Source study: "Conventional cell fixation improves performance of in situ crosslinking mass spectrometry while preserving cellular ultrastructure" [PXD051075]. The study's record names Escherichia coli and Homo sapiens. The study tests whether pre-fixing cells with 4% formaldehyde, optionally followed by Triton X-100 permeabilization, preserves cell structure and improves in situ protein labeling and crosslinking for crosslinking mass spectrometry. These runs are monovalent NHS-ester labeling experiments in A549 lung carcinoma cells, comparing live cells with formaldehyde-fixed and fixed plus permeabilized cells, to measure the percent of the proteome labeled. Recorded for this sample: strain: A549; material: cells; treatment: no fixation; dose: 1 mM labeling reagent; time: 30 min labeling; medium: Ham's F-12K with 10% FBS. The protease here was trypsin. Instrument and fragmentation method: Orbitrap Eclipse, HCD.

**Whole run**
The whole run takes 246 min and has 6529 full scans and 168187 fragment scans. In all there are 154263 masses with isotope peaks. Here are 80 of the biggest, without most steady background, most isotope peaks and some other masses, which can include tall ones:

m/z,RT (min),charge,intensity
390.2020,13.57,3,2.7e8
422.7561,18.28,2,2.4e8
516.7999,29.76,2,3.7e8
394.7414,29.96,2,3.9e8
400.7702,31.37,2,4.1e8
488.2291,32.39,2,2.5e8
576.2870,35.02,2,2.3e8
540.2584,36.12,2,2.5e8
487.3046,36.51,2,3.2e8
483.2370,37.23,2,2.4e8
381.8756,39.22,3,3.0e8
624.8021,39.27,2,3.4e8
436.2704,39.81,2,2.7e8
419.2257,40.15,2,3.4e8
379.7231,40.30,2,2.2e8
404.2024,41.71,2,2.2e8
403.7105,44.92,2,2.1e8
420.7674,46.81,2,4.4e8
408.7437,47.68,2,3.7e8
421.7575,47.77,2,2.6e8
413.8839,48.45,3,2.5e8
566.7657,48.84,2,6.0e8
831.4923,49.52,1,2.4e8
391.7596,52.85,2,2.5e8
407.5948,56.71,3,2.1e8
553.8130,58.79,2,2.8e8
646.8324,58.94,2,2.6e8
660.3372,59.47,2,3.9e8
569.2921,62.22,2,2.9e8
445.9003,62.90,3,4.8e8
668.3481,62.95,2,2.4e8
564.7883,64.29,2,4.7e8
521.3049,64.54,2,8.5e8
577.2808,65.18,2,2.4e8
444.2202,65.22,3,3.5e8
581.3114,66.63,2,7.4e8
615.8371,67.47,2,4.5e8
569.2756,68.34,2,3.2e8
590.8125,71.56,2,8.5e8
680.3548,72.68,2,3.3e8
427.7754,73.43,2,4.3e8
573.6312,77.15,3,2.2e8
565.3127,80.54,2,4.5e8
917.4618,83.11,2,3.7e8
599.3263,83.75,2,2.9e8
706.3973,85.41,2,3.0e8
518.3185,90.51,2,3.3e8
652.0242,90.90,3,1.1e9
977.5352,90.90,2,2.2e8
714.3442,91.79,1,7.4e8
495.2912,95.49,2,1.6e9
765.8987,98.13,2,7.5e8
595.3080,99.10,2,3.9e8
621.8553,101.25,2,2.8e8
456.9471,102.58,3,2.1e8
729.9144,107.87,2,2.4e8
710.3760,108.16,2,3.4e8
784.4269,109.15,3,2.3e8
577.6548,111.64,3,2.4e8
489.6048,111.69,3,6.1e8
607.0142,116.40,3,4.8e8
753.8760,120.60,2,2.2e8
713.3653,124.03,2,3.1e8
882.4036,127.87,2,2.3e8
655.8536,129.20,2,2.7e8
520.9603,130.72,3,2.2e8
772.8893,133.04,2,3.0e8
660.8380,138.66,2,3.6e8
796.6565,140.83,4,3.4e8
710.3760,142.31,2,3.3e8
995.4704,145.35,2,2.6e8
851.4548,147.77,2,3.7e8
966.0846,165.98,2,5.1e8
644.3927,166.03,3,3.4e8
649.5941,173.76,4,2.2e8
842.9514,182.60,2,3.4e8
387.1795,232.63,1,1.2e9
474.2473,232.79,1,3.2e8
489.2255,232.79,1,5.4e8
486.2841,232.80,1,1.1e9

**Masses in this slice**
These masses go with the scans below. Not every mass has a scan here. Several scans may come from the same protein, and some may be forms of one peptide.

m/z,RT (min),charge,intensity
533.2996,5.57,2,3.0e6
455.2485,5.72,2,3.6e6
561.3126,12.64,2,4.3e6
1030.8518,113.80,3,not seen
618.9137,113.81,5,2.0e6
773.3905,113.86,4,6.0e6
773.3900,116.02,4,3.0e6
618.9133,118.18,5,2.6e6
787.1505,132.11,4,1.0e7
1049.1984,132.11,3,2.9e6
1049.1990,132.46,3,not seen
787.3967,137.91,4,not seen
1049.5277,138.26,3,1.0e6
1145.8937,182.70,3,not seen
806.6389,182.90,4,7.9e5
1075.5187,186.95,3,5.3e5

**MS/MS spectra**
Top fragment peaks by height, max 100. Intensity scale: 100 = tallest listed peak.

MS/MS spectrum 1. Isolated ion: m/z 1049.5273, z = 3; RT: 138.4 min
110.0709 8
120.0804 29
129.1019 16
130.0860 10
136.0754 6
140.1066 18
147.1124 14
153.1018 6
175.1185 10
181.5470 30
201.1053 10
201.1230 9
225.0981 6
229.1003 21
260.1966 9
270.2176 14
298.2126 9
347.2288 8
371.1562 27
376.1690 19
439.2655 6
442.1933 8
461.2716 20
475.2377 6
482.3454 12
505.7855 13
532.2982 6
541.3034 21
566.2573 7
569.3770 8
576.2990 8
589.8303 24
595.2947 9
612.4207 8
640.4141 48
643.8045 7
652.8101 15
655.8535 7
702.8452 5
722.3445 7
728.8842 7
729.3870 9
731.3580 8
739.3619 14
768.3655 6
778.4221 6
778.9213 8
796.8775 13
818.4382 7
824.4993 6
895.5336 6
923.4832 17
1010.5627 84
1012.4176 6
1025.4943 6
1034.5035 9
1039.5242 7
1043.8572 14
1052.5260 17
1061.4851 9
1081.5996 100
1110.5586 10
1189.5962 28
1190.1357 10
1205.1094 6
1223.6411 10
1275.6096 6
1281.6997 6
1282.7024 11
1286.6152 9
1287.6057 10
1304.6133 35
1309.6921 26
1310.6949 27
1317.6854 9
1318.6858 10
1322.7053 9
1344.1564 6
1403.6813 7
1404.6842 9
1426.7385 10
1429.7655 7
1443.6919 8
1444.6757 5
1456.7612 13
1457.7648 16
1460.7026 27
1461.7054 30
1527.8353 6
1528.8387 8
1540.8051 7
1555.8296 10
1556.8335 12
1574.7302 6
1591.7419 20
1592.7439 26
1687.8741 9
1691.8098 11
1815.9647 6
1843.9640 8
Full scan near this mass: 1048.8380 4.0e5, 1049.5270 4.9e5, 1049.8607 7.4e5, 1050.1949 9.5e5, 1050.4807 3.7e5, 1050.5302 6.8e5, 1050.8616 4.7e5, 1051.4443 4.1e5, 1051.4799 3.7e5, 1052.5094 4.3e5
Assignments:
  1081.5996 b11
  1010.5627 b10
  640.4141 b6
  1304.6133 y10
  1461.7054 y12 13C
  120.0804 b2-NH3^2
  1460.7026 y12
  371.1562 int(PSAD)
  1310.6949 b13 13C
  1592.7439 y13 13C
  1309.6921 b13
  589.8303 b12^2
  541.3034 b11^2
  229.1003 int(PM)
  461.2716 y4
  1591.7419 y13
  376.1690 int(PMF)
  1457.7648 b14 13C
  129.1019 y1-H2O
  652.8101 y10^2
  147.1124 y1
  739.3619 y6
  1043.8572 precursor-NH3^3
  505.7855 b10^2
  1456.7612 b14
  482.3454 b4
  1556.8335 b15 13C
  1287.6057 y10-NH3
  201.1053 int(PM-CO)
  130.0860 y1-NH3
  1555.8296 b15
  1404.6842 y11 13C
  729.3870 b14^2 13C
  260.1966 y2
  201.1230 int(IS)
  1286.6152 y10-H2O
  576.2990 y5
  1528.8387 a15 13C
  1443.6919 y12-NH3
  569.3770 b5
  347.2288 y3
  442.1933 int(PSADA)
  110.0709 H immonium
  778.9213 b15^2 13C
  612.4207 a6
  1403.6813 y11
  728.8842 b14^2
  643.8045 y10-H2O^2
  895.5336 b9
  1281.6997 a13
  136.0754 Y immonium
  1527.8353 a15
  439.2655 b9-H2O^2
  532.2982 b11-H2O^2
  475.2377 int(PMFV)
  778.4221 b15^2
  824.4993 b8
  1574.7302 y13-NH3
Sequence: RVIISAPSADAPMFVMGVNHEK[Carbamidomethyl]YDNSLK
Match probability: 0.55
Could also be: RVIISAPSADAPMFVMGVNH[Carbamidomethyl]EKYDNSLK (confidence 0.10); RVIISAPSADAPMFVMGVNHE[Carbamidomethyl]KYDNSLK (confidence 0.05)
Protein: Glyceraldehyde-3-phosphate dehydrogenase (GAPDH, P04406), if the peptide is right

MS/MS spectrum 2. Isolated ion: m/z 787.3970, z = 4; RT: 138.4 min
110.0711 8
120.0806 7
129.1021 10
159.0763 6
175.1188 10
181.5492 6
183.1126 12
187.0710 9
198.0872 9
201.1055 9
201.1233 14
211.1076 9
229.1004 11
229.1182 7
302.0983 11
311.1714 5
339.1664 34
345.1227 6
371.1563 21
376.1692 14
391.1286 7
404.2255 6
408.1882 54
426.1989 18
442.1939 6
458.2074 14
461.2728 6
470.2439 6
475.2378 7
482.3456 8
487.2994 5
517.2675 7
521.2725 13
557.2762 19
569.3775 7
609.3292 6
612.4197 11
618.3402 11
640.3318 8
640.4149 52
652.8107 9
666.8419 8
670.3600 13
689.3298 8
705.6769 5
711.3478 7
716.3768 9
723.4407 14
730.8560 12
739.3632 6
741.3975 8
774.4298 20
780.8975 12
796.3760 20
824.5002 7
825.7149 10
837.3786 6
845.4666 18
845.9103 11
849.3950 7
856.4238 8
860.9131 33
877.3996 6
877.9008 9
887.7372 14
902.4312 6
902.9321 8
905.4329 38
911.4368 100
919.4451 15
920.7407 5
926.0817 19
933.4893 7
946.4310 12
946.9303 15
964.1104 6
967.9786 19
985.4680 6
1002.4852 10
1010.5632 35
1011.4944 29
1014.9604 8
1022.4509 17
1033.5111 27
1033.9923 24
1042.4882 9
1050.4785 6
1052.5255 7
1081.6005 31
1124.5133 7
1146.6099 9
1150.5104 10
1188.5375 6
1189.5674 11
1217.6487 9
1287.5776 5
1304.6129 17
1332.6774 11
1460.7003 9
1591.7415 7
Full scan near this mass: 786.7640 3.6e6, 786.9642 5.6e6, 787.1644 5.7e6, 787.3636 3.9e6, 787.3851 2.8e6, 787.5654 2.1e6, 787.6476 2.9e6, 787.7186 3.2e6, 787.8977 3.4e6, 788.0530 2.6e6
Assignments:
  640.4149 b6
  1010.5632 b10
  1081.6005 b11
  1033.5111 y17^2
  371.1563 int(PSAD)
  796.3760 y13^2
  1304.6129 y10
  919.4451 y15^2
  376.1692 int(PMF)
  730.8560 y12^2
  612.4197 a6
  845.9103 y14^2
  129.1021 y1-H2O
  1460.7003 y12
  652.8107 y10^2
  110.0711 H immonium
  689.3298 y17^3
  482.3456 b4
  569.3775 b5
  1591.7415 y13
  475.2378 int(PMFV)
  824.5002 b8
  120.0806 b2-NH3^2
  461.2728 y4
  442.1939 int(PSADA)
  739.3632 y6
  1287.5776 y10-NH3
Sequence: RVIISAPSADAPMFVMGVNHEK[Carbamidomethyl]YDNSLK
Match probability: 0.30
Could also be: RVIISAPSADAPMFVMGVNH[Carbamidomethyl]EKYDNSLK (confidence 0.05)
Protein: Glyceraldehyde-3-phosphate dehydrogenase (GAPDH, P04406), if the peptide is right

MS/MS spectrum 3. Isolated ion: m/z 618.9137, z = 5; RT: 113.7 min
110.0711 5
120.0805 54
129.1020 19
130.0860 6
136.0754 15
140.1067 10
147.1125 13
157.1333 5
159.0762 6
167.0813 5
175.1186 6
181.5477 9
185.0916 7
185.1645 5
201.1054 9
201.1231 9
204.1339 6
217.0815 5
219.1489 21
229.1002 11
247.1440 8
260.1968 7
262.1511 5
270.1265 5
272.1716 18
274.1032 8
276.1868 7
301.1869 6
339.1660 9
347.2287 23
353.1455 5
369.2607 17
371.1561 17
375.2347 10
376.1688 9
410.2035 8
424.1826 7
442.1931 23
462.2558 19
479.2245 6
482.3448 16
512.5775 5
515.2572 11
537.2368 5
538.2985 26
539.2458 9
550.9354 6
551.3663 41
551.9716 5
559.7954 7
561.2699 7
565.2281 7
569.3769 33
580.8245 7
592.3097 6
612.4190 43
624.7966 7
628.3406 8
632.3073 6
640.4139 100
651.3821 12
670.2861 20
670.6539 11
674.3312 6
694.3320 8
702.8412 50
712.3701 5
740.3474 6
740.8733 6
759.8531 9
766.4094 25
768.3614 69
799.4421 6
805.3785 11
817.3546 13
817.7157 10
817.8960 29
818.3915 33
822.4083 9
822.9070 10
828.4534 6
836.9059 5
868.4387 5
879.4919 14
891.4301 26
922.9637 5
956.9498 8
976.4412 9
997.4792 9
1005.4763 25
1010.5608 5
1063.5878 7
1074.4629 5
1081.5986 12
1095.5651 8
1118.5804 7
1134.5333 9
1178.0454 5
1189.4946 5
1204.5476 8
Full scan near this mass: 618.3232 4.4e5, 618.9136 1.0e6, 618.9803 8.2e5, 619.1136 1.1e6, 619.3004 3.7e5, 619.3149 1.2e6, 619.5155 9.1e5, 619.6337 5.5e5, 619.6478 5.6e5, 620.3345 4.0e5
Assignments:
  640.4139 b6
  768.3614 y13^2
  120.0805 b2-NH3^2
  702.8412 y12^2
  612.4190 a6
  551.3663 b5-H2O
  818.3915 y14^2 13C
  569.3769 b5
  817.8960 y14^2
  891.4301 y15^2
  1005.4763 y17^2
  442.1931 int(PSADA)
  347.2287 y3
  219.1489 int(FV-CO)
  129.1020 y1-H2O
  462.2558 y4
  371.1561 int(PSAD)
  369.2607 b3
  482.3448 b4
  136.0754 Y immonium
  147.1125 y1
  1081.5986 b11
  229.1002 int(PM)
  670.6539 y17^3
  817.7157 y22^3
  1134.5333 y9
  759.8531 y13-NH3^2
  997.4792 y8
  539.2458 int(PSADAP)
  201.1054 int(PM-CO)
  376.1688 int(PMF)
  201.1231 int(IS)
  274.1032 int(SAD)
  247.1440 int(FV)
  956.9498 y16^2
  694.3320 y18^3
  580.8245 b12-H2O^2
  1063.5878 b11-H2O
  185.0916 int(PS)
  276.1868 b5-H2O^2
  624.7966 y10^2
  260.1968 y2
  159.0762 int(SA)
  130.0860 y1-NH3
  674.3312 y11^2
  740.3474 y6
  1010.5608 b10
  167.0813 int(PS-H2O)
  868.4387 y7
  512.5775 y13^3
  110.0711 H immonium
Sequence: RVIISAPSADAPMFVMGVNHEKYDN[Deamidated]SLK
Match probability: 0.99
Protein: Glyceraldehyde-3-phosphate dehydrogenase (GAPDH, P04406)

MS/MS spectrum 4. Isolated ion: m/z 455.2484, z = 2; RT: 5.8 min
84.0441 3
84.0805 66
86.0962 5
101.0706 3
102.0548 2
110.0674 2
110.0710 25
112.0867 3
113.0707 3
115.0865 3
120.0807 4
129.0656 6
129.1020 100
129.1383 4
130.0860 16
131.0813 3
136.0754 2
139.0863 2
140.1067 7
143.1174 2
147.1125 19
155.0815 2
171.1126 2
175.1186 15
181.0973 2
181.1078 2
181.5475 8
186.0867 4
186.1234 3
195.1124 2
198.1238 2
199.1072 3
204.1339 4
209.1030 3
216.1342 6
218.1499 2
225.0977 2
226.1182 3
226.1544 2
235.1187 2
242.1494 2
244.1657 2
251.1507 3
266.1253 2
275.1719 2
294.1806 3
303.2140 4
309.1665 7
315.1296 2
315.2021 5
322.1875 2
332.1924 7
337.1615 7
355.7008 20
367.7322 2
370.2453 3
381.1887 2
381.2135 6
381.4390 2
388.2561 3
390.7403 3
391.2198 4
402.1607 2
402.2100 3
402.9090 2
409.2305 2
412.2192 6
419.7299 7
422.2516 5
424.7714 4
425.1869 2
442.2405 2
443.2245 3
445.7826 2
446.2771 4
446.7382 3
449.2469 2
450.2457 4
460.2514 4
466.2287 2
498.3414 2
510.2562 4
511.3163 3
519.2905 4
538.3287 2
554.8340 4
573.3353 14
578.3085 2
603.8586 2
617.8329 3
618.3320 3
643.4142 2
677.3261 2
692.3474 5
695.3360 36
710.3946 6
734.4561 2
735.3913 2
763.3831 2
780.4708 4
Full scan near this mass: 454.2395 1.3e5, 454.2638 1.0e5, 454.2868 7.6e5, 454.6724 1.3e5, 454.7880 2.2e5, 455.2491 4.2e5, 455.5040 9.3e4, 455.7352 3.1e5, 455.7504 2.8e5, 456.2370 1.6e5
Assignments:
  129.1020 y1-H2O
  84.0805 K-NH3 immonium
  110.0710 H immonium
  355.7008 y7^2
  147.1125 y1
  130.0860 y1-NH3
  573.3353 y6
  419.7299 y9^2
  337.1615 b4
  332.1924 y4
  309.1665 a4
  710.3946 y7
  129.0656 b2
  86.0962 L/I immonium
  692.3474 b8
  422.2516 a5
  186.0867 int(GGA)
  460.2514 y5
  450.2457 b5
  391.2198 y8^2
  84.0441 Q-NH3 immonium
  446.7382 precursor-NH3^2
  101.0706 a2
  443.2245 y5-NH3
  763.3831 b9
  322.1875 int(AHL)
  735.3913 a9
  275.1719 y3
  578.3085 b6
  218.1499 y2
  266.1253 int(GAH)
Sequence: AGAHLQGGAK
Match probability: 0.99
Protein: Glyceraldehyde-3-phosphate dehydrogenase (GAPDH, P04406)

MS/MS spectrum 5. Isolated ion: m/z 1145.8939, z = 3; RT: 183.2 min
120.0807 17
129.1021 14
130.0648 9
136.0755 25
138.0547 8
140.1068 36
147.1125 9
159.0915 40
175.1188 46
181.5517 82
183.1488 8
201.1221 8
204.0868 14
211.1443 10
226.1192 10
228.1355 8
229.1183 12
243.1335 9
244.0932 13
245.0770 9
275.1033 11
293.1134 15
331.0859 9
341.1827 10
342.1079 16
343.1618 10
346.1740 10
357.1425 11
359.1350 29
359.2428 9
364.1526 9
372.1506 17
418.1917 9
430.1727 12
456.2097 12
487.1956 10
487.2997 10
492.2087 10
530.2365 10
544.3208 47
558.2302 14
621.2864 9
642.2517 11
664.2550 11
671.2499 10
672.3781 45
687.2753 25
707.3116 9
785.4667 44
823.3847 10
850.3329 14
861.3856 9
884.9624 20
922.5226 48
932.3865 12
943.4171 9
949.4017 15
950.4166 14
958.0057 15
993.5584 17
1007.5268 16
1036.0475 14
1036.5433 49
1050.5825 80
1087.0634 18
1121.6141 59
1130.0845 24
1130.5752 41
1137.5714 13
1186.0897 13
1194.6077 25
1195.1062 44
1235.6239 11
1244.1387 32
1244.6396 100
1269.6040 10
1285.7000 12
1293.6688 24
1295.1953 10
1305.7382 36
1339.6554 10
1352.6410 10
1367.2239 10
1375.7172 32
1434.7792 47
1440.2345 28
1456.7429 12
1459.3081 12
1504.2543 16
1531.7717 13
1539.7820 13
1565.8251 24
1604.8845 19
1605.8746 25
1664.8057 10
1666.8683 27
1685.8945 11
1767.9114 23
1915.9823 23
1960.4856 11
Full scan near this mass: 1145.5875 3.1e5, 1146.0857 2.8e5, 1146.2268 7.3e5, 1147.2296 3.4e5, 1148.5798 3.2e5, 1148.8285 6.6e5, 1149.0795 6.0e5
Assignments:
  1050.5825 y10
  1121.6141 y11
  922.5226 y8
  1434.7792 y13
  544.3208 y5
  175.1188 y1
  672.3781 y6
  1195.1062 y22^2 13C
  785.4667 y7
  159.0915 W immonium
  1305.7382 y12
  1244.1387 y23^2
  359.1350 b3
  1666.8683 y15
  136.0755 Y immonium
  1194.6077 y22^2
  687.2753 b7
  1293.6688 y24^2
  1565.8251 y14
  1130.0845 y21^2
  1767.9114 y16
  993.5584 y9
  120.0807 F immonium
  1007.5268 y18^2
  293.1134 int(EY)
  958.0057 y17^2
  949.4017 b9
  850.3329 b8
  558.2302 b6
  1036.0475 y19^2
  1186.0897 y22-NH3^2
  244.0932 int(GDA)
  430.1727 b4
  229.1183 int(VE)
  1235.6239 y23-NH3^2
  275.1033 int(EY-H2O)
  487.1956 b5
  487.2997 y4
  530.2365 a6
  359.2428 y2
  364.1526 int(AEY)
  201.1221 int(VE-CO)
Sequence: WGDAGAEYVVESTGVFTTMEK[Propionyl]AGAHLQGGAK[Propionyl]R
Match probability: 0.90
Protein: Glyceraldehyde-3-phosphate dehydrogenase (GAPDH, P04406)

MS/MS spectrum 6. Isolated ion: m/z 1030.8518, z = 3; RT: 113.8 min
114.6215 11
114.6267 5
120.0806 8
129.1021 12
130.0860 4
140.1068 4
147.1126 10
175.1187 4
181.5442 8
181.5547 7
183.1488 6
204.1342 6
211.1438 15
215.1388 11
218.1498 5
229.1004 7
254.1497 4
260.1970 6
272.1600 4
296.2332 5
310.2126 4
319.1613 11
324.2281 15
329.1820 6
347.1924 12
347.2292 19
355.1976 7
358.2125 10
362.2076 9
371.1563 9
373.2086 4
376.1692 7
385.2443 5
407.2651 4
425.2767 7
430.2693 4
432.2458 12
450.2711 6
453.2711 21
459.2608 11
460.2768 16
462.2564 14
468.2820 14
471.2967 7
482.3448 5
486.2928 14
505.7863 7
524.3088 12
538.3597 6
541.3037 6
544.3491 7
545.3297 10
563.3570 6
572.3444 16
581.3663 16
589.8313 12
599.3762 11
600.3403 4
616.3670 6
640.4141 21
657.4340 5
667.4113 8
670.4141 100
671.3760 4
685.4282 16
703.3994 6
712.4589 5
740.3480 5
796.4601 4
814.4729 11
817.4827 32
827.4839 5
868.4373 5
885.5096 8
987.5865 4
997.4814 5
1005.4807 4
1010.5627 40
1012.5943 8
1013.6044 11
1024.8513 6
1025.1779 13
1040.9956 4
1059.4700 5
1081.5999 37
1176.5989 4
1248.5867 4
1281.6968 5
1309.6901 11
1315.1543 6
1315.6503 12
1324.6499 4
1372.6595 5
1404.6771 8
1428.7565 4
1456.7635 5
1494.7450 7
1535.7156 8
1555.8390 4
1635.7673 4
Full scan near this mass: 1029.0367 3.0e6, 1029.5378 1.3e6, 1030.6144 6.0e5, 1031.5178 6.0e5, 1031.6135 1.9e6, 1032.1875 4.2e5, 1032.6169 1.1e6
Same neutral mass as scan 3, in a different charge state and at about the same time. Recurring here: that scan's y1, y2, y3, y4, y6, y7, y8 and y17^2.
Assignments:
  1010.5627 b10
  1081.5999 b11
  640.4141 b6
  347.2292 y3
  462.2564 y4
  1025.1779 precursor-NH3^3
  1315.6503 b24^2 13C
  589.8313 b12^2
  129.1021 y1-H2O
  1309.6901 b13
  147.1126 y1
  371.1563 int(PSAD)
  1404.6771 y12
  1535.7156 y13
  120.0806 b2-NH3^2
  505.7863 b10^2
  376.1692 int(PMF)
  260.1970 y2
  1315.1543 b24^2
  1024.8513 precursor-H2O^3
  541.3037 b11^2
  482.3448 b4
  740.3480 y6
  1372.6595 b25^2
  385.2443 int(IISA)
  997.4814 y8
  868.4373 y7
  1456.7635 b14
  1281.6968 a13
  254.1497 int(ISA-H2O)
  1555.8390 b15
  1248.5867 y10
  1040.9956 y18^2
  1005.4807 y17^2
  272.1600 int(ISA)
  130.0860 y1-NH3
Sequence: RVIISAPSADAPMFVMGVNHEKYDN[Deamidated]SLK
Match probability: 0.99
Protein: Glyceraldehyde-3-phosphate dehydrogenase (GAPDH, P04406)

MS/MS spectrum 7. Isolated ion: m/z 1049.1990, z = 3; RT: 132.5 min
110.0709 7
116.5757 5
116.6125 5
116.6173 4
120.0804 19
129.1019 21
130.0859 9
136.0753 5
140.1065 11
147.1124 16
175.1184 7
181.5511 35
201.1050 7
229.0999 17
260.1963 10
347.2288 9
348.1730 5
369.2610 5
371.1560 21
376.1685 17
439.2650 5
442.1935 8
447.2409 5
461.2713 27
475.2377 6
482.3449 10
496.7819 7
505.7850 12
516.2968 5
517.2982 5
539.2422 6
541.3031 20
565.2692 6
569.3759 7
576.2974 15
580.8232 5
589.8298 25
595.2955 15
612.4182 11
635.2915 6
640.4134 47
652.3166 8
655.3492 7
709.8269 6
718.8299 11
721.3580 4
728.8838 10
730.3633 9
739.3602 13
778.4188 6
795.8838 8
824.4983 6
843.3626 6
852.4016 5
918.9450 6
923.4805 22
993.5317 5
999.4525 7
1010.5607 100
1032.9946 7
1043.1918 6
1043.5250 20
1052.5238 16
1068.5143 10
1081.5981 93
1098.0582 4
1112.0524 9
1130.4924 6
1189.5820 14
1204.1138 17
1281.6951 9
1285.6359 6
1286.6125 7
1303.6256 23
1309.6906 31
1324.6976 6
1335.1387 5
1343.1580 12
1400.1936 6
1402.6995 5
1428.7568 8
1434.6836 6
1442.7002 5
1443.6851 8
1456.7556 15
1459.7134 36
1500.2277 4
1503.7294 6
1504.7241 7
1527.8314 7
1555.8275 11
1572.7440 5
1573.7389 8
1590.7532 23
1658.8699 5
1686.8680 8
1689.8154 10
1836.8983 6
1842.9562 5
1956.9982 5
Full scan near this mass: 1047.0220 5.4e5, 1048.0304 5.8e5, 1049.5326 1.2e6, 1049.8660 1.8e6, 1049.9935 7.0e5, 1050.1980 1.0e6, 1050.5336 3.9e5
Relative to scan 6, the neutral mass is about 55.04 Da heavier. Shared peaks include scan 6's b11^2, b12^2, b13, b14, b15, y1, y2 and y3. Shifted by that mass: scan 6's y7 to 923.4805, y8 to 1052.5238, y10 to 1303.6256, y12 to 1459.7134, y13 to 1590.7532.
Assignments:
  1010.5607 b10
  1081.5981 b11
  640.4134 b6
  1459.7134 y12
  1309.6906 b13
  461.2713 y4
  589.8298 b12^2
  1590.7532 y13
  1303.6256 y10
  923.4805 y7
  371.1560 int(PSAD)
  129.1019 y1-H2O
  1043.5250 precursor-NH3^3
  541.3031 b11^2
  120.0804 b2-NH3^2
  229.0999 int(PM)
  376.1685 int(PMF)
  1204.1138 b22^2
  1052.5238 y8
  147.1124 y1
  1456.7556 b14
  576.2974 y5
  595.2955 y9^2
  1189.5820 y9
  739.3602 y6
  505.7850 b10^2
  1343.1580 b24^2
  1555.8275 b15
  612.4182 a6
  482.3449 b4
  728.8838 b14^2
  1068.5143 y18^2
  260.1963 y2
  1689.8154 y14
  1112.0524 b21^2
  1281.6951 a13
  347.2288 y3
  130.0859 y1-NH3
  730.3633 y12^2
  652.3166 y10^2
  795.8838 y13^2
  442.1935 int(PSADA)
  1686.8680 b16
  1573.7389 y13-NH3
  1443.6851 b26^2
  1428.7568 a14
  1032.9946 y17^2
  655.3492 b13^2
  201.1050 int(PM-CO)
  1527.8314 a15
  110.0709 H immonium
  569.3759 b5
  496.7819 b10-H2O^2
  1285.6359 b23^2
  778.4188 b15^2
  918.9450 y15^2
  824.4983 b8
  539.2422 int(PSADAP)
  1836.8983 y15
  1434.6836 b26-H2O^2
  475.2377 int(PMFV)
  565.2692 int(NHEK[Propionyl])
  1043.1918 precursor-H2O^3
  1402.6995 y11
  993.5317 b10-NH3
  136.0753 Y immonium
  1956.9982 b19
  1842.9562 b18
  580.8232 b12-H2O^2
  1442.7002 y12-NH3
  1658.8699 a16
  439.2650 b9-H2O^2
  1572.7440 y13-H2O
  369.2610 b3
  1500.2277 b27^2
Sequence: RVIISAPSADAPMFVMGVNHEK[Propionyl]YDNSLK
Match probability: 0.90
Protein: Glyceraldehyde-3-phosphate dehydrogenase (GAPDH, P04406)

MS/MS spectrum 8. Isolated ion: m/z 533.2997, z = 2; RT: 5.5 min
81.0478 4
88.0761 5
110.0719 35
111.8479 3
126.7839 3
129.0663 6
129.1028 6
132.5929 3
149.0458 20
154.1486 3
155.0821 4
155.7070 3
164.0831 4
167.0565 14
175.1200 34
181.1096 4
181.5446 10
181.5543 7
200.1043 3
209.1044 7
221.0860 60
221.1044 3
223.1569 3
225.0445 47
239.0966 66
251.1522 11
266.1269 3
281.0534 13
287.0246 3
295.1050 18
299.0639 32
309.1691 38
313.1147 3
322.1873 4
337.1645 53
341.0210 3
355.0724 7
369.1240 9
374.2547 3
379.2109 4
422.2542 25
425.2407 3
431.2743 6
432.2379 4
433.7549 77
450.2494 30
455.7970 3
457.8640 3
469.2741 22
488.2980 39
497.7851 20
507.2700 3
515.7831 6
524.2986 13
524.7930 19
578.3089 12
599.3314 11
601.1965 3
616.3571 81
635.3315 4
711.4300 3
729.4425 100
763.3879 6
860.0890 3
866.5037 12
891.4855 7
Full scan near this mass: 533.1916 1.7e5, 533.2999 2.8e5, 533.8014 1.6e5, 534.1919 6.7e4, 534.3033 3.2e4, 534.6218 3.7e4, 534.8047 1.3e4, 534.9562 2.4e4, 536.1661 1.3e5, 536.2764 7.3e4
Against scan 4, the neutral mass is about 156.10 Da heavier. Shared peaks include that scan's b2, b4, b5, b6 and b9. Shifted by that mass: that scan's y2 to 374.2547 (y3 here), y3 to 431.2743 (y4 here), y4 to 488.2980 (y5 here), y5 to 616.3571 (y6 here), y6 to 729.4425 (y7 here).
Assignments:
  729.4425 y7
  616.3571 y6
  433.7549 y8^2
  337.1645 b4
  488.2980 y5
  309.1691 a4
  110.0719 H immonium
  175.1200 y1
  450.2494 b5
  422.2542 a5
  469.2741 y9^2
  497.7851 y10^2
  524.7930 precursor-NH3^2
  524.2986 precursor-H2O^2
  866.5037 y8
  578.3089 b6
  599.3314 y6-NH3
  251.1522 int(HL)
  891.4855 b10
  209.1044 int(AH)
  129.0663 b2
  431.2743 y4
  763.3879 b9
  635.3315 b7
  322.1873 int(AHL)
  379.2109 int(HLQ)
  181.1096 int(AH-CO)
  432.2379 b5-H2O
  425.2407 y8-NH3^2
  266.1269 int(GAH)
  223.1569 int(HL-CO)
  200.1043 b3
  374.2547 y3
Sequence: AGAHLQGGAKR
Match probability: 0.99
Protein: Glyceraldehyde-3-phosphate dehydrogenase (GAPDH, P04406)

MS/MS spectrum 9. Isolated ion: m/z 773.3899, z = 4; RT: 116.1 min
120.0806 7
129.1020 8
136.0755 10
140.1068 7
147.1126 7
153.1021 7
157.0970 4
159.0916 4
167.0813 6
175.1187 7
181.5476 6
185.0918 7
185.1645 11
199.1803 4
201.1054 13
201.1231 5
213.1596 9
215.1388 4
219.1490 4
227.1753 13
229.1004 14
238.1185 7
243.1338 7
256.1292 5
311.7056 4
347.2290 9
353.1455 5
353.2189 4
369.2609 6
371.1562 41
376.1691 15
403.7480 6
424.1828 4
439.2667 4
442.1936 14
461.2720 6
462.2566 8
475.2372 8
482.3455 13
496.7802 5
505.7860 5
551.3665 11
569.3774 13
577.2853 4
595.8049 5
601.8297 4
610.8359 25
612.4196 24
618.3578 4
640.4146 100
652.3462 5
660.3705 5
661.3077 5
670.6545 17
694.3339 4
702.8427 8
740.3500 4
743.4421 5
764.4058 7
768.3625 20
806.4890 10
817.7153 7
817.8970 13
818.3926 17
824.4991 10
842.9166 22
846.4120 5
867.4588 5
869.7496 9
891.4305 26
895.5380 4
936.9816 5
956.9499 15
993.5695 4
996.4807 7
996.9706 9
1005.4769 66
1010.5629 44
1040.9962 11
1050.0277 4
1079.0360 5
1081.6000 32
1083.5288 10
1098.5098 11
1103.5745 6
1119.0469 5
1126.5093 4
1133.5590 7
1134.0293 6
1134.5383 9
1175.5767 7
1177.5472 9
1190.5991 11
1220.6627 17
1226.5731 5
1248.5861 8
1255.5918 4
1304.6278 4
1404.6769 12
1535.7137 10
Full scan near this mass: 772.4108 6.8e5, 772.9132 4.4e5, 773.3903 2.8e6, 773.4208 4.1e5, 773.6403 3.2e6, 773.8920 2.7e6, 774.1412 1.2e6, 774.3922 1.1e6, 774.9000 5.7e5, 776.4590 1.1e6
Same neutral mass as scan 3, at another charge, but 2 min later. Recurring here: scan 3's y13^2, y14^2, y15^2, y16^2, y17^2, y17^3, y18^3 and y22^3.
Assignments:
  640.4146 b6
  1005.4769 y17^2
  1010.5629 b10
  371.1562 int(PSAD)
  1081.6000 b11
  891.4305 y15^2
  612.4196 a6
  768.3625 y13^2
  670.6545 y17^3
  818.3926 y14^2 13C
  376.1691 int(PMF)
  956.9499 y16^2
  442.1936 int(PSADA)
  229.1004 int(PM)
  227.1753 int(II)
  569.3774 b5
  817.8970 y14^2
  201.1054 int(PM-CO)
  482.3455 b4
  1404.6769 y12
  185.1645 int(VI-CO)
  551.3665 b5-H2O
  1098.5098 y19^2
  1040.9962 y18^2
  806.4890 b8-H2O
  824.4991 b8
  136.0755 Y immonium
  1535.7137 y13
  1134.5383 y9
  1177.5472 y21^2
  996.9706 y17-NH3^2
  347.2290 y3
  213.1596 int(VI)
  702.8427 y12^2
  475.2372 int(PMFV)
  1248.5861 y10
  129.1020 y1-H2O
  462.2566 y4
  817.7153 y22^3
  185.0918 int(PS)
  238.1185 int(SAP-H2O)
  147.1126 y1
  120.0806 b2-NH3^2
  996.4807 y17-H2O^2
  403.7480 b8-H2O^2
  167.0813 int(PS-H2O)
  369.2609 b3
  1134.0293 y20^2
  256.1292 int(SAP)
  505.7860 b10^2
  496.7802 b10-H2O^2
  201.1231 int(IS)
  439.2667 b9-H2O^2
  199.1803 int(II-CO)
  577.2853 y5
  895.5380 b9
  311.7056 b6-H2O^2
  694.3339 y18^3
  740.3500 y6
  157.0970 int(GV)
Sequence: RVIISAPSADAPMFVMGVNHEKYDN[Deamidated]SLK
Match probability: 0.80
Could also be: RVIISAPSADAPMFVMGVN[Deamidated]HEKYDNSLK (confidence 0.20)
Protein: Glyceraldehyde-3-phosphate dehydrogenase (GAPDH, P04406)

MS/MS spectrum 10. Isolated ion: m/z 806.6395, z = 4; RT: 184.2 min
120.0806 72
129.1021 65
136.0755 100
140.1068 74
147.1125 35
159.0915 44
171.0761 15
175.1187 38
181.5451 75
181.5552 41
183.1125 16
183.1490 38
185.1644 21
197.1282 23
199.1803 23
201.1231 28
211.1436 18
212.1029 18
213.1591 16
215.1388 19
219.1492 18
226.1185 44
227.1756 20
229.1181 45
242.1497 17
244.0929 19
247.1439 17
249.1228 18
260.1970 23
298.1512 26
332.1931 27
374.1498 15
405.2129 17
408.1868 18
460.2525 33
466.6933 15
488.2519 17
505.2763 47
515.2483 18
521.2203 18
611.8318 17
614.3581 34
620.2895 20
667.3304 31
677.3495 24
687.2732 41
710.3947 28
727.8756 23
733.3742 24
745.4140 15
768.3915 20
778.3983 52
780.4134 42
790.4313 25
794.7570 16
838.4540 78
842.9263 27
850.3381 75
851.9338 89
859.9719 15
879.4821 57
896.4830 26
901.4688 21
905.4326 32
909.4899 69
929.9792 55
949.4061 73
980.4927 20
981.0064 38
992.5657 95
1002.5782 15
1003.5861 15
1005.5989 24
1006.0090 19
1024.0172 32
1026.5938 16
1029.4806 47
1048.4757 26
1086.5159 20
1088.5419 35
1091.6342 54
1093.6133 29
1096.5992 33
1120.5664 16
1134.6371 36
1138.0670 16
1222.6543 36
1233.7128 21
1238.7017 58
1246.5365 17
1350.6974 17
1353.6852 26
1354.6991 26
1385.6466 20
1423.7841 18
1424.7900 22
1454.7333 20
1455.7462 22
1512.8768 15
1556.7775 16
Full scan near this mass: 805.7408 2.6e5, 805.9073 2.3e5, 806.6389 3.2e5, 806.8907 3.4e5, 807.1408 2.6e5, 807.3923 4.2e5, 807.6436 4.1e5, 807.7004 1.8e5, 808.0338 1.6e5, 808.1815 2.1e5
Relative to scan 5, this peptide measures about 212.13 Da lighter. The peaks in common include scan 5's b7, b8 and b9. Moved by the same mass: that scan's y2 to 147.1125 (y1 here), y5 to 332.1931 (y4 here), y6 to 460.2525 (y5 here), y8 to 710.3947 (y7 here), y10 to 838.4540 (y9 here).
Assignments:
  136.0755 Y immonium
  851.9338 y16^2
  838.4540 y9
  850.3381 b8
  949.4061 b9
  120.0806 F immonium
  909.4899 y10
  129.1021 y1-H2O
  929.9792 y18^2
  778.3983 y15^2
  159.0915 W immonium
  687.2732 b7
  1222.6543 y12
  1088.5419 y21^2
  147.1125 y1
  460.2525 y5
  1024.0172 y20^2
  1093.6133 y11
  201.1231 y2-NH3
  710.3947 y7
  332.1931 y4
  842.9263 y16-H2O^2
  1354.6991 y13 13C
  1353.6852 y13
  1048.4757 b10
  677.3495 y13^2
  727.8756 y14^2
  1455.7462 y14 13C
  901.4688 y17^2
  1454.7333 y14
  244.0929 int(GDA)
  405.2129 int(TGVF)
  611.8318 y12^2
  1246.5365 b12-H2O
  1138.0670 y22^2
Sequence: WGDAGAEYVVESTGVFTTMEK[Propionyl]AGAHLQGGAK
Match probability: 0.90
Protein: Glyceraldehyde-3-phosphate dehydrogenase (GAPDH, P04406)

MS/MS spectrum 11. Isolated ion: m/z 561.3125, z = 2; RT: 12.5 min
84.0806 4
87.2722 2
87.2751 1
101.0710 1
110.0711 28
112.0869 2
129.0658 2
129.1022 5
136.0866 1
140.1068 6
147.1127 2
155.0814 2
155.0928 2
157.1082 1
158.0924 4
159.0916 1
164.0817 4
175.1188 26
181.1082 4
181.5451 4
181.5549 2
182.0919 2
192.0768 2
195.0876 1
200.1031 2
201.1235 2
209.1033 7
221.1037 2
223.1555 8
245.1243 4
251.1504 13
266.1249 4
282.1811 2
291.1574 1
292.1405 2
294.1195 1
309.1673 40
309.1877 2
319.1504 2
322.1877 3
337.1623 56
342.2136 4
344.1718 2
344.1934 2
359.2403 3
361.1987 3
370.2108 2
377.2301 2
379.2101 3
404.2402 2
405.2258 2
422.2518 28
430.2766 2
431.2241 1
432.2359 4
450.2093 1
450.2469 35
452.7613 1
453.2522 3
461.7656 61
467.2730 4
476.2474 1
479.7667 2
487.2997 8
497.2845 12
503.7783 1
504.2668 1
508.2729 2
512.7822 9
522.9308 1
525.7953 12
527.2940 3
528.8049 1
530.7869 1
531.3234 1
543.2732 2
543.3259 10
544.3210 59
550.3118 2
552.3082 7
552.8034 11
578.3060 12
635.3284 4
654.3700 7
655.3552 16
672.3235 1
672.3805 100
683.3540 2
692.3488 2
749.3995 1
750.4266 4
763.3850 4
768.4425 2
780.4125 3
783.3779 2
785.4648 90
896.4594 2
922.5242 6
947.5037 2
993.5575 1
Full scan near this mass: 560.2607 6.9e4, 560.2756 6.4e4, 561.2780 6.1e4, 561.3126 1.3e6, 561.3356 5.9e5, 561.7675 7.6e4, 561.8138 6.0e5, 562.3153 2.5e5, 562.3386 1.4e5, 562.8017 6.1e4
Relative to scan 8, this peptide measures about 56.03 Da heavier. The peaks in common include scan 8's b2, b3, b4, b5, b6, b7, b9 and y1. Shifted by that mass: that scan's b10 to 947.5037, y3 to 430.2766, y4 to 487.2997, y5 to 544.3210, y6 to 672.3805.
Assignments:
  672.3805 y6
  785.4648 y7
  461.7656 y8^2
  544.3210 y5
  337.1623 b4
  309.1673 a4
  450.2469 b5
  422.2518 a5
  110.0711 H immonium
  175.1188 y1
  655.3552 y6-NH3
  251.1504 int(HL)
  578.3060 b6
  497.2845 y9^2
  525.7953 y10^2
  552.8034 precursor-NH3^2
  487.2997 y4
  223.1555 int(HL-CO)
  209.1033 int(AH)
  552.3082 precursor-H2O^2
  922.5242 y8
  763.3850 b9
  181.1082 int(AH-CO)
  342.2136 y2-NH3
  432.2359 b5-H2O
  158.0924 y1-NH3
  635.3284 b7
  266.1249 int(GAH)
  379.2101 int(HLQ)
  453.2522 y8-NH3^2
  527.2940 y5-NH3
  359.2403 y2
  322.1877 int(AHL)
  947.5037 b10
  129.0658 b2
  692.3488 b8
  430.2766 y3
  319.1504 b4-H2O
  768.4425 y7-NH3
  112.0869 R-NH3 immonium
  550.3118 a6
  200.1031 b3
  370.2108 int(GGAK[Propionyl])
  182.0919 b3-H2O
  101.0710 a2
  993.5575 y9
  157.1082 y1-H2O
Sequence: AGAHLQGGAK[Propionyl]R
Match probability: 0.90
Protein: Glyceraldehyde-3-phosphate dehydrogenase (GAPDH, P04406)

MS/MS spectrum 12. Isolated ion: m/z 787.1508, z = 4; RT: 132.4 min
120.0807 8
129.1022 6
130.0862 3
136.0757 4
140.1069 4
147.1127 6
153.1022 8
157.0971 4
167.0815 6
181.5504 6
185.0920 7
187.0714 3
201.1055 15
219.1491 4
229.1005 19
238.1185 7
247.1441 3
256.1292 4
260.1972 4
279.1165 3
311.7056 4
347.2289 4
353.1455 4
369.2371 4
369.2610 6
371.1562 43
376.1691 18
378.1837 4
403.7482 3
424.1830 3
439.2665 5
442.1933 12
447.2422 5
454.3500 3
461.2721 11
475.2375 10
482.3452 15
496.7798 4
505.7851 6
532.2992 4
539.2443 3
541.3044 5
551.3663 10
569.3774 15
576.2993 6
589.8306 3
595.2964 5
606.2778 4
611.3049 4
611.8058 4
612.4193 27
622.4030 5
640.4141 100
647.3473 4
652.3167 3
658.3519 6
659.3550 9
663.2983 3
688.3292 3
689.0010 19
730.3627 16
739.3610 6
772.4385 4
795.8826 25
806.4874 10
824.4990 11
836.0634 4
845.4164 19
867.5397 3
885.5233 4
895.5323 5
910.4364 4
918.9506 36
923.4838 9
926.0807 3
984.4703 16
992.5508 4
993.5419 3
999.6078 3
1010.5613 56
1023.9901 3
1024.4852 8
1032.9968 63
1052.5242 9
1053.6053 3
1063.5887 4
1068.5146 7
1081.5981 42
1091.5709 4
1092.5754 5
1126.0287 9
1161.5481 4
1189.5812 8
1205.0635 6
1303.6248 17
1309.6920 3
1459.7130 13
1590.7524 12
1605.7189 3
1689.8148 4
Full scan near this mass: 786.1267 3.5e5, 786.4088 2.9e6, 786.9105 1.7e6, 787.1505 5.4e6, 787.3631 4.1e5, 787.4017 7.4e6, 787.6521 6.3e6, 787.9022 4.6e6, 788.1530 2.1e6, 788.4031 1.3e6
Same neutral mass as scan 7, in a different charge state and at about the same time. Shared peaks include scan 7's y12, y12^2, y13, y13^2, y14, y15^2, y17^2 and y18^2.
Assignments:
  640.4141 b6
  1032.9968 y17^2
  1010.5613 b10
  371.1562 int(PSAD)
  1081.5981 b11
  918.9506 y15^2
  612.4193 a6
  795.8826 y13^2
  689.0010 y17^3
  229.1005 int(PM)
  845.4164 y14^2
  376.1691 int(PMF)
  1303.6248 y10
  730.3627 y12^2
  984.4703 y16^2
  569.3774 b5
  201.1055 int(PM-CO)
  482.3452 b4
  1459.7130 y12
  442.1933 int(PSADA)
  1590.7524 y13
  461.2721 y4
  824.4990 b8
  475.2375 int(PMFV)
  551.3663 b5-H2O
  806.4874 b8-H2O
  1126.0287 y19^2
  923.4838 y7
  1052.5242 y8
  120.0807 b2-NH3^2
  1024.4852 y17-NH3^2
  1189.5812 y9
  238.1185 int(SAP-H2O)
  1068.5146 y18^2
  185.0920 int(PS)
  576.2993 y5
  739.3610 y6
  369.2610 b3
  1205.0635 y21^2
  505.7851 b10^2
  129.1022 y1-H2O
  147.1127 y1
  167.0815 int(PS-H2O)
  622.4030 b6-H2O
  895.5323 b9
  541.3044 b11^2
  595.2964 y9^2
  439.2665 b9-H2O^2
  496.7798 b10-H2O^2
  836.0634 y22^3
  256.1292 int(SAP)
  532.2992 b11-H2O^2
  1063.5887 b11-H2O
  311.7056 b6-H2O^2
  606.2778 int(PMFVM)
  910.4364 y15-NH3^2
  992.5508 b10-H2O
  347.2289 y3
  136.0757 Y immonium
  369.2371 b7^2
  1161.5481 y20^2
  219.1491 int(FV-CO)
  378.1837 int(MFV)
  1689.8148 y14
  157.0971 int(GV)
  260.1972 y2
  589.8306 b12^2
  403.7482 b8-H2O^2
  130.0862 y1-NH3
  247.1441 int(FV)
  279.1165 int(MF)
  1053.6053 a11
  663.2983 int(PMFVMG)
  993.5419 b10-NH3
  1023.9901 y17-H2O^2
  867.5397 a9
  1309.6920 b13
  652.3167 y10^2
  454.3500 a4
  187.0714 int(AD)
  539.2443 int(PSADAP)
Sequence: RVIISAPSADAPMFVMGVNHEK[Propionyl]YDNSLK
Match probability: 0.90
Protein: Glyceraldehyde-3-phosphate dehydrogenase (GAPDH, P04406)

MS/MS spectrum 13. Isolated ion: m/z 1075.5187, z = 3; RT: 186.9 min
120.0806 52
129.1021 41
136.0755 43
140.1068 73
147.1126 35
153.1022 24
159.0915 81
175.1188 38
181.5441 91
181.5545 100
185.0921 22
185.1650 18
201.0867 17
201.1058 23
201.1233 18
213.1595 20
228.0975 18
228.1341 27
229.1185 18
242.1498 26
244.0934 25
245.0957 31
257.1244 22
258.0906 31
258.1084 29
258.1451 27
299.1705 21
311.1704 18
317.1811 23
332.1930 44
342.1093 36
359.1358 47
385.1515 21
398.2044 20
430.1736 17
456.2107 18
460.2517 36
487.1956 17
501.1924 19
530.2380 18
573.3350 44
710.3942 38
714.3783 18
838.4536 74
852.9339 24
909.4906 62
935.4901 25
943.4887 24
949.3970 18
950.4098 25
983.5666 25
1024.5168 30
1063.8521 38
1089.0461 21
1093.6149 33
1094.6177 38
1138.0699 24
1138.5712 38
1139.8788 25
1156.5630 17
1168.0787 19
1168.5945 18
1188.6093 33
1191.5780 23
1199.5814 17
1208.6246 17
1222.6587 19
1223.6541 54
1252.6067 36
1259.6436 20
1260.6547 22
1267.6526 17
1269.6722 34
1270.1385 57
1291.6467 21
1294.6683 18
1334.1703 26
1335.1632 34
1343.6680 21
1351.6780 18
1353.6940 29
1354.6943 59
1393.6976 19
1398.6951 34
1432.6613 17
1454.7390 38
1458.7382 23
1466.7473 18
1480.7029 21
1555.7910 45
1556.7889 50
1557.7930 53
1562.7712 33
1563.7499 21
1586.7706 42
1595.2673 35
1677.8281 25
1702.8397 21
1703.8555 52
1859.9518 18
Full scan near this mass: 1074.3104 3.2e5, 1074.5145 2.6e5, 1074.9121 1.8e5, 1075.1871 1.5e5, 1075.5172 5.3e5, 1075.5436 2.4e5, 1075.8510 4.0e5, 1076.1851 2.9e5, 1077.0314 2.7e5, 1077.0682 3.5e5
Relative to scan 10, the neutral mass is about 1.01 Da heavier. The peaks in common include scan 10's b9, y1, y4, y5, y7, y9 and y10. Shifted by that mass, divided by the ion's charge: scan 10's y11 to 1094.6177, y12 to 1223.6541, y13 to 1354.6943, y20^2 to 1024.5168, y21^2 to 1089.0461.
Assignments:
  159.0915 W immonium
  838.4536 y9
  909.4906 y10
  1354.6943 y13
  1223.6541 y12
  1557.7930 y15 13C
  1703.8555 y16
  120.0806 F immonium
  1556.7889 y15
  359.1358 b3
  573.3350 y6
  332.1930 y4
  136.0755 Y immonium
  129.1021 y1-H2O
  1138.5712 y22^2
  710.3942 y7
  1094.6177 y11
  460.2517 y5
  147.1126 y1
  1024.5168 y20^2
  258.1084 int(GAE)
  258.1451 y3-NH3
  1334.1703 y25^2
  244.0934 int(GDA)
  1089.0461 y21^2
  299.1705 int(LQG)
  1859.9518 y18
  949.3970 b9
  201.1233 y2-NH3
  487.1956 b5
  430.1736 b4
Sequence: WGDAGAEYVVESTGVFTTMEK[Carbamidomethyl]AGAHLQGGAK
Match probability: 0.90
Protein: Glyceraldehyde-3-phosphate dehydrogenase (GAPDH, P04406)

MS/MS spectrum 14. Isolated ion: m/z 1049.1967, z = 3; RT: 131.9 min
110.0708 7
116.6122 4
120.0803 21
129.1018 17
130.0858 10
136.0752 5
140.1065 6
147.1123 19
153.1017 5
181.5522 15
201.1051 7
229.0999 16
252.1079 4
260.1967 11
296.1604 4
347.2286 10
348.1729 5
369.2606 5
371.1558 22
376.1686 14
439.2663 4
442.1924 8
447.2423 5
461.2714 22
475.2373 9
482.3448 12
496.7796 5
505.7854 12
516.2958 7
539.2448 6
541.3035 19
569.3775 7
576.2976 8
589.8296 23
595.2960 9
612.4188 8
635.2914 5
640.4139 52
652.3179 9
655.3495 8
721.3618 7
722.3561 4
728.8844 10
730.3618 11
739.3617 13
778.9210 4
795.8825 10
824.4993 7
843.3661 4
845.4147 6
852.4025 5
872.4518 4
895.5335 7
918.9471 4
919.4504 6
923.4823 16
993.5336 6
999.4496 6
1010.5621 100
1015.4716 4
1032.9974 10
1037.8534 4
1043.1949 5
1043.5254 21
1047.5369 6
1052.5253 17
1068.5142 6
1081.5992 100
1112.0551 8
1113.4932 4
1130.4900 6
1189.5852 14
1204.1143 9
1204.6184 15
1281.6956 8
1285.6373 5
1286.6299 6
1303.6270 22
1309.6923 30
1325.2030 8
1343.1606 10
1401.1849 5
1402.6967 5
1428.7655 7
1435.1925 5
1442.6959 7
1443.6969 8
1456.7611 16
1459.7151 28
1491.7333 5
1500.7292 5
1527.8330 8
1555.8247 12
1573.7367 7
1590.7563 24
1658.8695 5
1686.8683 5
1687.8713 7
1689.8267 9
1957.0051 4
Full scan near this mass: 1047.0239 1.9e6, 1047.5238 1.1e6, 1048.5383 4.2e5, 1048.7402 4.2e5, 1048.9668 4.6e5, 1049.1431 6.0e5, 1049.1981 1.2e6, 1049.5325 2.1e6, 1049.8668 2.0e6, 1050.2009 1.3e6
Same neutral mass as scan 12, in a different charge state. The peaks in common include that scan's y12^2, y13, y13^2, y14, y14^2, y15^2, y17^2 and y18^2.
Assignments:
  1081.5992 b11
  1010.5621 b10
  640.4139 b6
  1309.6923 b13
  1459.7151 y12
  1590.7563 y13
  589.8296 b12^2
  1303.6270 y10
  461.2714 y4
  371.1558 int(PSAD)
  120.0803 b2-NH3^2
  1043.5254 precursor-NH3^3
  147.1123 y1
  541.3035 b11^2
  1052.5253 y8
  129.1018 y1-H2O
  923.4823 y7
  1456.7611 b14
  229.0999 int(PM)
  1204.6184 b22^2 13C
  1189.5852 y9
  376.1686 int(PMF)
  739.3617 y6
  482.3448 b4
  505.7854 b10^2
  1555.8247 b15
  730.3618 y12^2
  260.1967 y2
  1343.1606 b24^2
  728.8844 b14^2
  347.2286 y3
  795.8825 y13^2
  1032.9974 y17^2
  130.0858 y1-NH3
  1689.8267 y14
  1204.1143 b22^2
  595.2960 y9^2
  652.3179 y10^2
  475.2373 int(PMFV)
  1443.6969 b26^2
  576.2976 y5
  1112.0551 b21^2
  442.1924 int(PSADA)
  655.3495 b13^2
  1281.6956 a13
  612.4188 a6
  1527.8330 a15
  1428.7655 a14
  201.1051 int(PM-CO)
  895.5335 b9
  110.0708 H immonium
  569.3775 b5
  1573.7367 y13-NH3
  1687.8713 b16 13C
  824.4993 b8
  1442.6959 y12-NH3
  845.4147 y14^2
  993.5336 b10-NH3
  539.2448 int(PSADAP)
  1068.5142 y18^2
  1047.5369 b20^2
  919.4504 y15^2 13C
  1686.8683 b16
  369.2606 b3
  136.0752 Y immonium
  1402.6967 y11
  1285.6373 b23^2
  1435.1925 b26-NH3^2
  1658.8695 a16
  1491.7333 b27-NH3^2
  496.7796 b10-H2O^2
  1043.1949 precursor-H2O^3
  439.2663 b9-H2O^2
  918.9471 y15^2
  872.4518 b17^2
  252.1079 int(NH)
  1957.0051 b19
Sequence: RVIISAPSADAPMFVMGVNHEK[Propionyl]YDNSLK
Match probability: 0.90
Protein: Glyceraldehyde-3-phosphate dehydrogenase (GAPDH, P04406)

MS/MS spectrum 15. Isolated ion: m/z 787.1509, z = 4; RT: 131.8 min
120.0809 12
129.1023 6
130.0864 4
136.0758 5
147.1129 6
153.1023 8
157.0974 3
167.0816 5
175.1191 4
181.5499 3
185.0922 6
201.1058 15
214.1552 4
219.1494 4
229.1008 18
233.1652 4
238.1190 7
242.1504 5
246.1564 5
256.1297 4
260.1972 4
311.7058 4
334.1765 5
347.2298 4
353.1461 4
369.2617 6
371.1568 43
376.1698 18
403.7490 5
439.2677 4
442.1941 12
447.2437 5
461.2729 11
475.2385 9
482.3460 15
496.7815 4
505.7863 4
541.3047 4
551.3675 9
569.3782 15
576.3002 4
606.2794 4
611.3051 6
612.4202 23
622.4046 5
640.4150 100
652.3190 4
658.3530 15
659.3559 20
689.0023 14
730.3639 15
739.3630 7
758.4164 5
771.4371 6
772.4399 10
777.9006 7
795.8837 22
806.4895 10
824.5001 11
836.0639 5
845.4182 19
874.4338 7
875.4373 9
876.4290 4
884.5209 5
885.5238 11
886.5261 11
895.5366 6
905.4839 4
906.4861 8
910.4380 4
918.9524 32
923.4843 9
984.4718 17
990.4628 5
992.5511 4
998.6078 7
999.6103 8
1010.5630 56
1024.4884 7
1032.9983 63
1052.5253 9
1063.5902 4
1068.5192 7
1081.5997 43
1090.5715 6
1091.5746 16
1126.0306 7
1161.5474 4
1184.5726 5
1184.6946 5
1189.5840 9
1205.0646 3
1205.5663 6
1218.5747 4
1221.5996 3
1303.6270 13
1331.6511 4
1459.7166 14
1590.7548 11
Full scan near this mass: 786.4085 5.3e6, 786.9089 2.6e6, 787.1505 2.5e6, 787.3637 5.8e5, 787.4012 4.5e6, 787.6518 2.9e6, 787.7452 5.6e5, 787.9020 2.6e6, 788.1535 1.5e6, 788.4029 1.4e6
The same precursor as scan 12. The peaks in common include scan 12's y16^2, y17^2, y17^3, y18^2, y19^2, y20^2, y21^2 and y22^3.
Assignments:
  640.4150 b6
  1032.9983 y17^2
  1010.5630 b10
  371.1568 int(PSAD)
  1081.5997 b11
  918.9524 y15^2
  612.4202 a6
  795.8837 y13^2
  845.4182 y14^2
  376.1698 int(PMF)
  229.1008 int(PM)
  984.4718 y16^2
  569.3782 b5
  201.1058 int(PM-CO)
  482.3460 b4
  730.3639 y12^2
  689.0023 y17^3
  1459.7166 y12
  1303.6270 y10
  442.1941 int(PSADA)
  120.0809 b2-NH3^2
  461.2729 y4
  1590.7548 y13
  824.5001 b8
  806.4895 b8-H2O
  475.2385 int(PMFV)
  923.4843 y7
  1189.5840 y9
  551.3675 b5-H2O
  1052.5253 y8
  1126.0306 y19^2
  1068.5192 y18^2
  238.1190 int(SAP-H2O)
  1024.4884 y17-NH3^2
  739.3630 y6
  129.1023 y1-H2O
  1205.5663 y21^2 13C
  369.2617 b3
  147.1129 y1
  185.0922 int(PS)
  895.5366 b9
  167.0816 int(PS-H2O)
  836.0639 y22^3
  622.4046 b6-H2O
  403.7490 b8-H2O^2
  136.0758 Y immonium
  505.7863 b10^2
  496.7815 b10-H2O^2
  576.3002 y5
  541.3047 b11^2
  260.1972 y2
  439.2677 b9-H2O^2
  233.1652 b4-NH3^2
  910.4380 y15-NH3^2
  311.7058 b6-H2O^2
  652.3190 y10^2
  347.2298 y3
  1161.5474 y20^2
  606.2794 int(PMFVM)
  992.5511 b10-H2O
  256.1297 int(SAP)
  1063.5902 b11-H2O
  130.0864 y1-NH3
  157.0974 int(GV)
  1205.0646 y21^2
Sequence: RVIISAPSADAPMFVMGVNHEK[Propionyl]YDNSLK
Match probability: 0.90
Protein: Glyceraldehyde-3-phosphate dehydrogenase (GAPDH, P04406)

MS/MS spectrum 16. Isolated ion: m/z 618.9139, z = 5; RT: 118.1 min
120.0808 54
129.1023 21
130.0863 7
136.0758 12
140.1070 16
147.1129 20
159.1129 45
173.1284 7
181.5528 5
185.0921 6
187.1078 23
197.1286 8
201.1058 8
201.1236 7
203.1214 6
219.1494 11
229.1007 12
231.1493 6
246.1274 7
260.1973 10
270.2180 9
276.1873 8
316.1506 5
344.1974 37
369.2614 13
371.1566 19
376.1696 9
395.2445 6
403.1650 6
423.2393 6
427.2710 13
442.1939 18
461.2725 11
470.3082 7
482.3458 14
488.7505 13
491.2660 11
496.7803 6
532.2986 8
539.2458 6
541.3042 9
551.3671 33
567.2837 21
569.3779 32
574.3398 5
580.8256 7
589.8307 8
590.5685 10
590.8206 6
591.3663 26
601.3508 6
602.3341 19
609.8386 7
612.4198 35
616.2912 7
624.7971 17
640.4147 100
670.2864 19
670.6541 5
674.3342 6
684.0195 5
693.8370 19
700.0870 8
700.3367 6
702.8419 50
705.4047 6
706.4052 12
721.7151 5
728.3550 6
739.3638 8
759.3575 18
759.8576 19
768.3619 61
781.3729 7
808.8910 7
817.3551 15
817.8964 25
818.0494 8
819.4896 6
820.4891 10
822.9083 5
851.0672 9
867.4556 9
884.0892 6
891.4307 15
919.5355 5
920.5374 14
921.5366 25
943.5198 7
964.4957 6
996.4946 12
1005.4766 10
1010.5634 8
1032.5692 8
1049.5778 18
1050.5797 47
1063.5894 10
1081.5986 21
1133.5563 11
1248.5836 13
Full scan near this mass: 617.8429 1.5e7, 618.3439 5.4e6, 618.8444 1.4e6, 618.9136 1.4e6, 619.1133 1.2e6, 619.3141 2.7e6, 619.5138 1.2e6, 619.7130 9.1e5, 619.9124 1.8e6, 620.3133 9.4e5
Same neutral mass as scan 6, at another charge, but 4 min later. A modification may sit on another residue here, which would move the fragments between the two sites. Shared peaks include that scan's b10, b11, b11^2, b12^2, y1, y2, y10 and y17^2.
Assignments:
  640.4147 b6
  768.3619 y13^2
  120.0808 b2-NH3^2
  702.8419 y12^2
  612.4198 a6
  551.3671 b5-H2O
  569.3779 b5
  817.8964 y14^2
  567.2837 y9^2
  129.1023 y1-H2O
  1081.5986 b11
  147.1129 y1
  693.8370 y12-H2O^2
  759.8576 y13-H2O^2 13C
  371.1566 int(PSAD)
  442.1939 int(PSADA)
  759.3575 y13-H2O^2
  624.7971 y10^2
  891.4307 y15^2
  482.3458 b4
  1248.5836 y10
  369.2614 b3
  996.4946 y8
  229.1007 int(PM)
  136.0758 Y immonium
  461.2725 y4
  1133.5563 y9
  1063.5894 b11-H2O
  1005.4766 y17^2
  260.1973 y2
  541.3042 b11^2
  867.4556 y7
  376.1696 int(PMF)
  532.2986 b11-H2O^2
  1010.5634 b10
  201.1058 int(PM-CO)
  589.8307 b12^2
  739.3638 y6
  276.1873 b5-H2O^2
  580.8256 b12-H2O^2
  201.1236 int(IS)
  130.0863 y1-NH3
  808.8910 y14-H2O^2
  173.1284 int(IS-CO)
  674.3342 y11^2
  185.0921 int(PS)
  403.1650 int(MGVN[Deamidated])
  539.2458 int(PSADAP)
  496.7803 b10-H2O^2
  670.6541 y17^3
Sequence: RVIISAPSADAPMFVMGVN[Deamidated]HEKYDNSLK
Match probability: 0.99
Protein: Glyceraldehyde-3-phosphate dehydrogenase (GAPDH, P04406)

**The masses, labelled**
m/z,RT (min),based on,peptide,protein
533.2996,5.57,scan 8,AGAHLQGGAKR,GAPDH
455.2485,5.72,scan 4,AGAHLQGGAK,GAPDH
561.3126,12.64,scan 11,AGAHLQGGAK[Propionyl]R,GAPDH
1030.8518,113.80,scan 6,RVIISAPSADAPMFVMGVNHEKYDN[Deamidated]SLK,GAPDH
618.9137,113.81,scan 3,RVIISAPSADAPMFVMGVNHEKYDN[Deamidated]SLK,GAPDH
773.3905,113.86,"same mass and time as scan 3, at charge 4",RVIISAPSADAPMFVMGVNHEKYDN[Deamidated]SLK,GAPDH
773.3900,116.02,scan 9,RVIISAPSADAPMFVMGVNHEKYDN[Deamidated]SLK (site uncertain),GAPDH
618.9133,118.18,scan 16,RVIISAPSADAPMFVMGVN[Deamidated]HEKYDNSLK,GAPDH
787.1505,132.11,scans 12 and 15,RVIISAPSADAPMFVMGVNHEK[Propionyl]YDNSLK,GAPDH
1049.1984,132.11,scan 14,RVIISAPSADAPMFVMGVNHEK[Propionyl]YDNSLK,GAPDH
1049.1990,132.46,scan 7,RVIISAPSADAPMFVMGVNHEK[Propionyl]YDNSLK,GAPDH
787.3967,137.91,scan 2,RVIISAPSADAPMFVMGVNHEK[Carbamidomethyl]YDNSLK (only a guess),"GAPDH, if the peptide is right"
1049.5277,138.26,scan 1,RVIISAPSADAPMFVMGVNHEK[Carbamidomethyl]YDNSLK (uncertain),"GAPDH, if the peptide is right"
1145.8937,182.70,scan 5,WGDAGAEYVVESTGVFTTMEK[Propionyl]AGAHLQGGAK[Propionyl]R,GAPDH
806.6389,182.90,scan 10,WGDAGAEYVVESTGVFTTMEK[Propionyl]AGAHLQGGAK,GAPDH
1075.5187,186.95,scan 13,WGDAGAEYVVESTGVFTTMEK[Carbamidomethyl]AGAHLQGGAK,GAPDH

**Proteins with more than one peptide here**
- Scans 3, 4, 5, 6, 7, 8, 9, 10, 11, 12, 13, 14, 15 and 16: 5 peptides of Glyceraldehyde-3-phosphate dehydrogenase (GAPDH, P04406). These scans cover residues 87-145 of its 335 residues. Scans 1 and 2 may belong here too.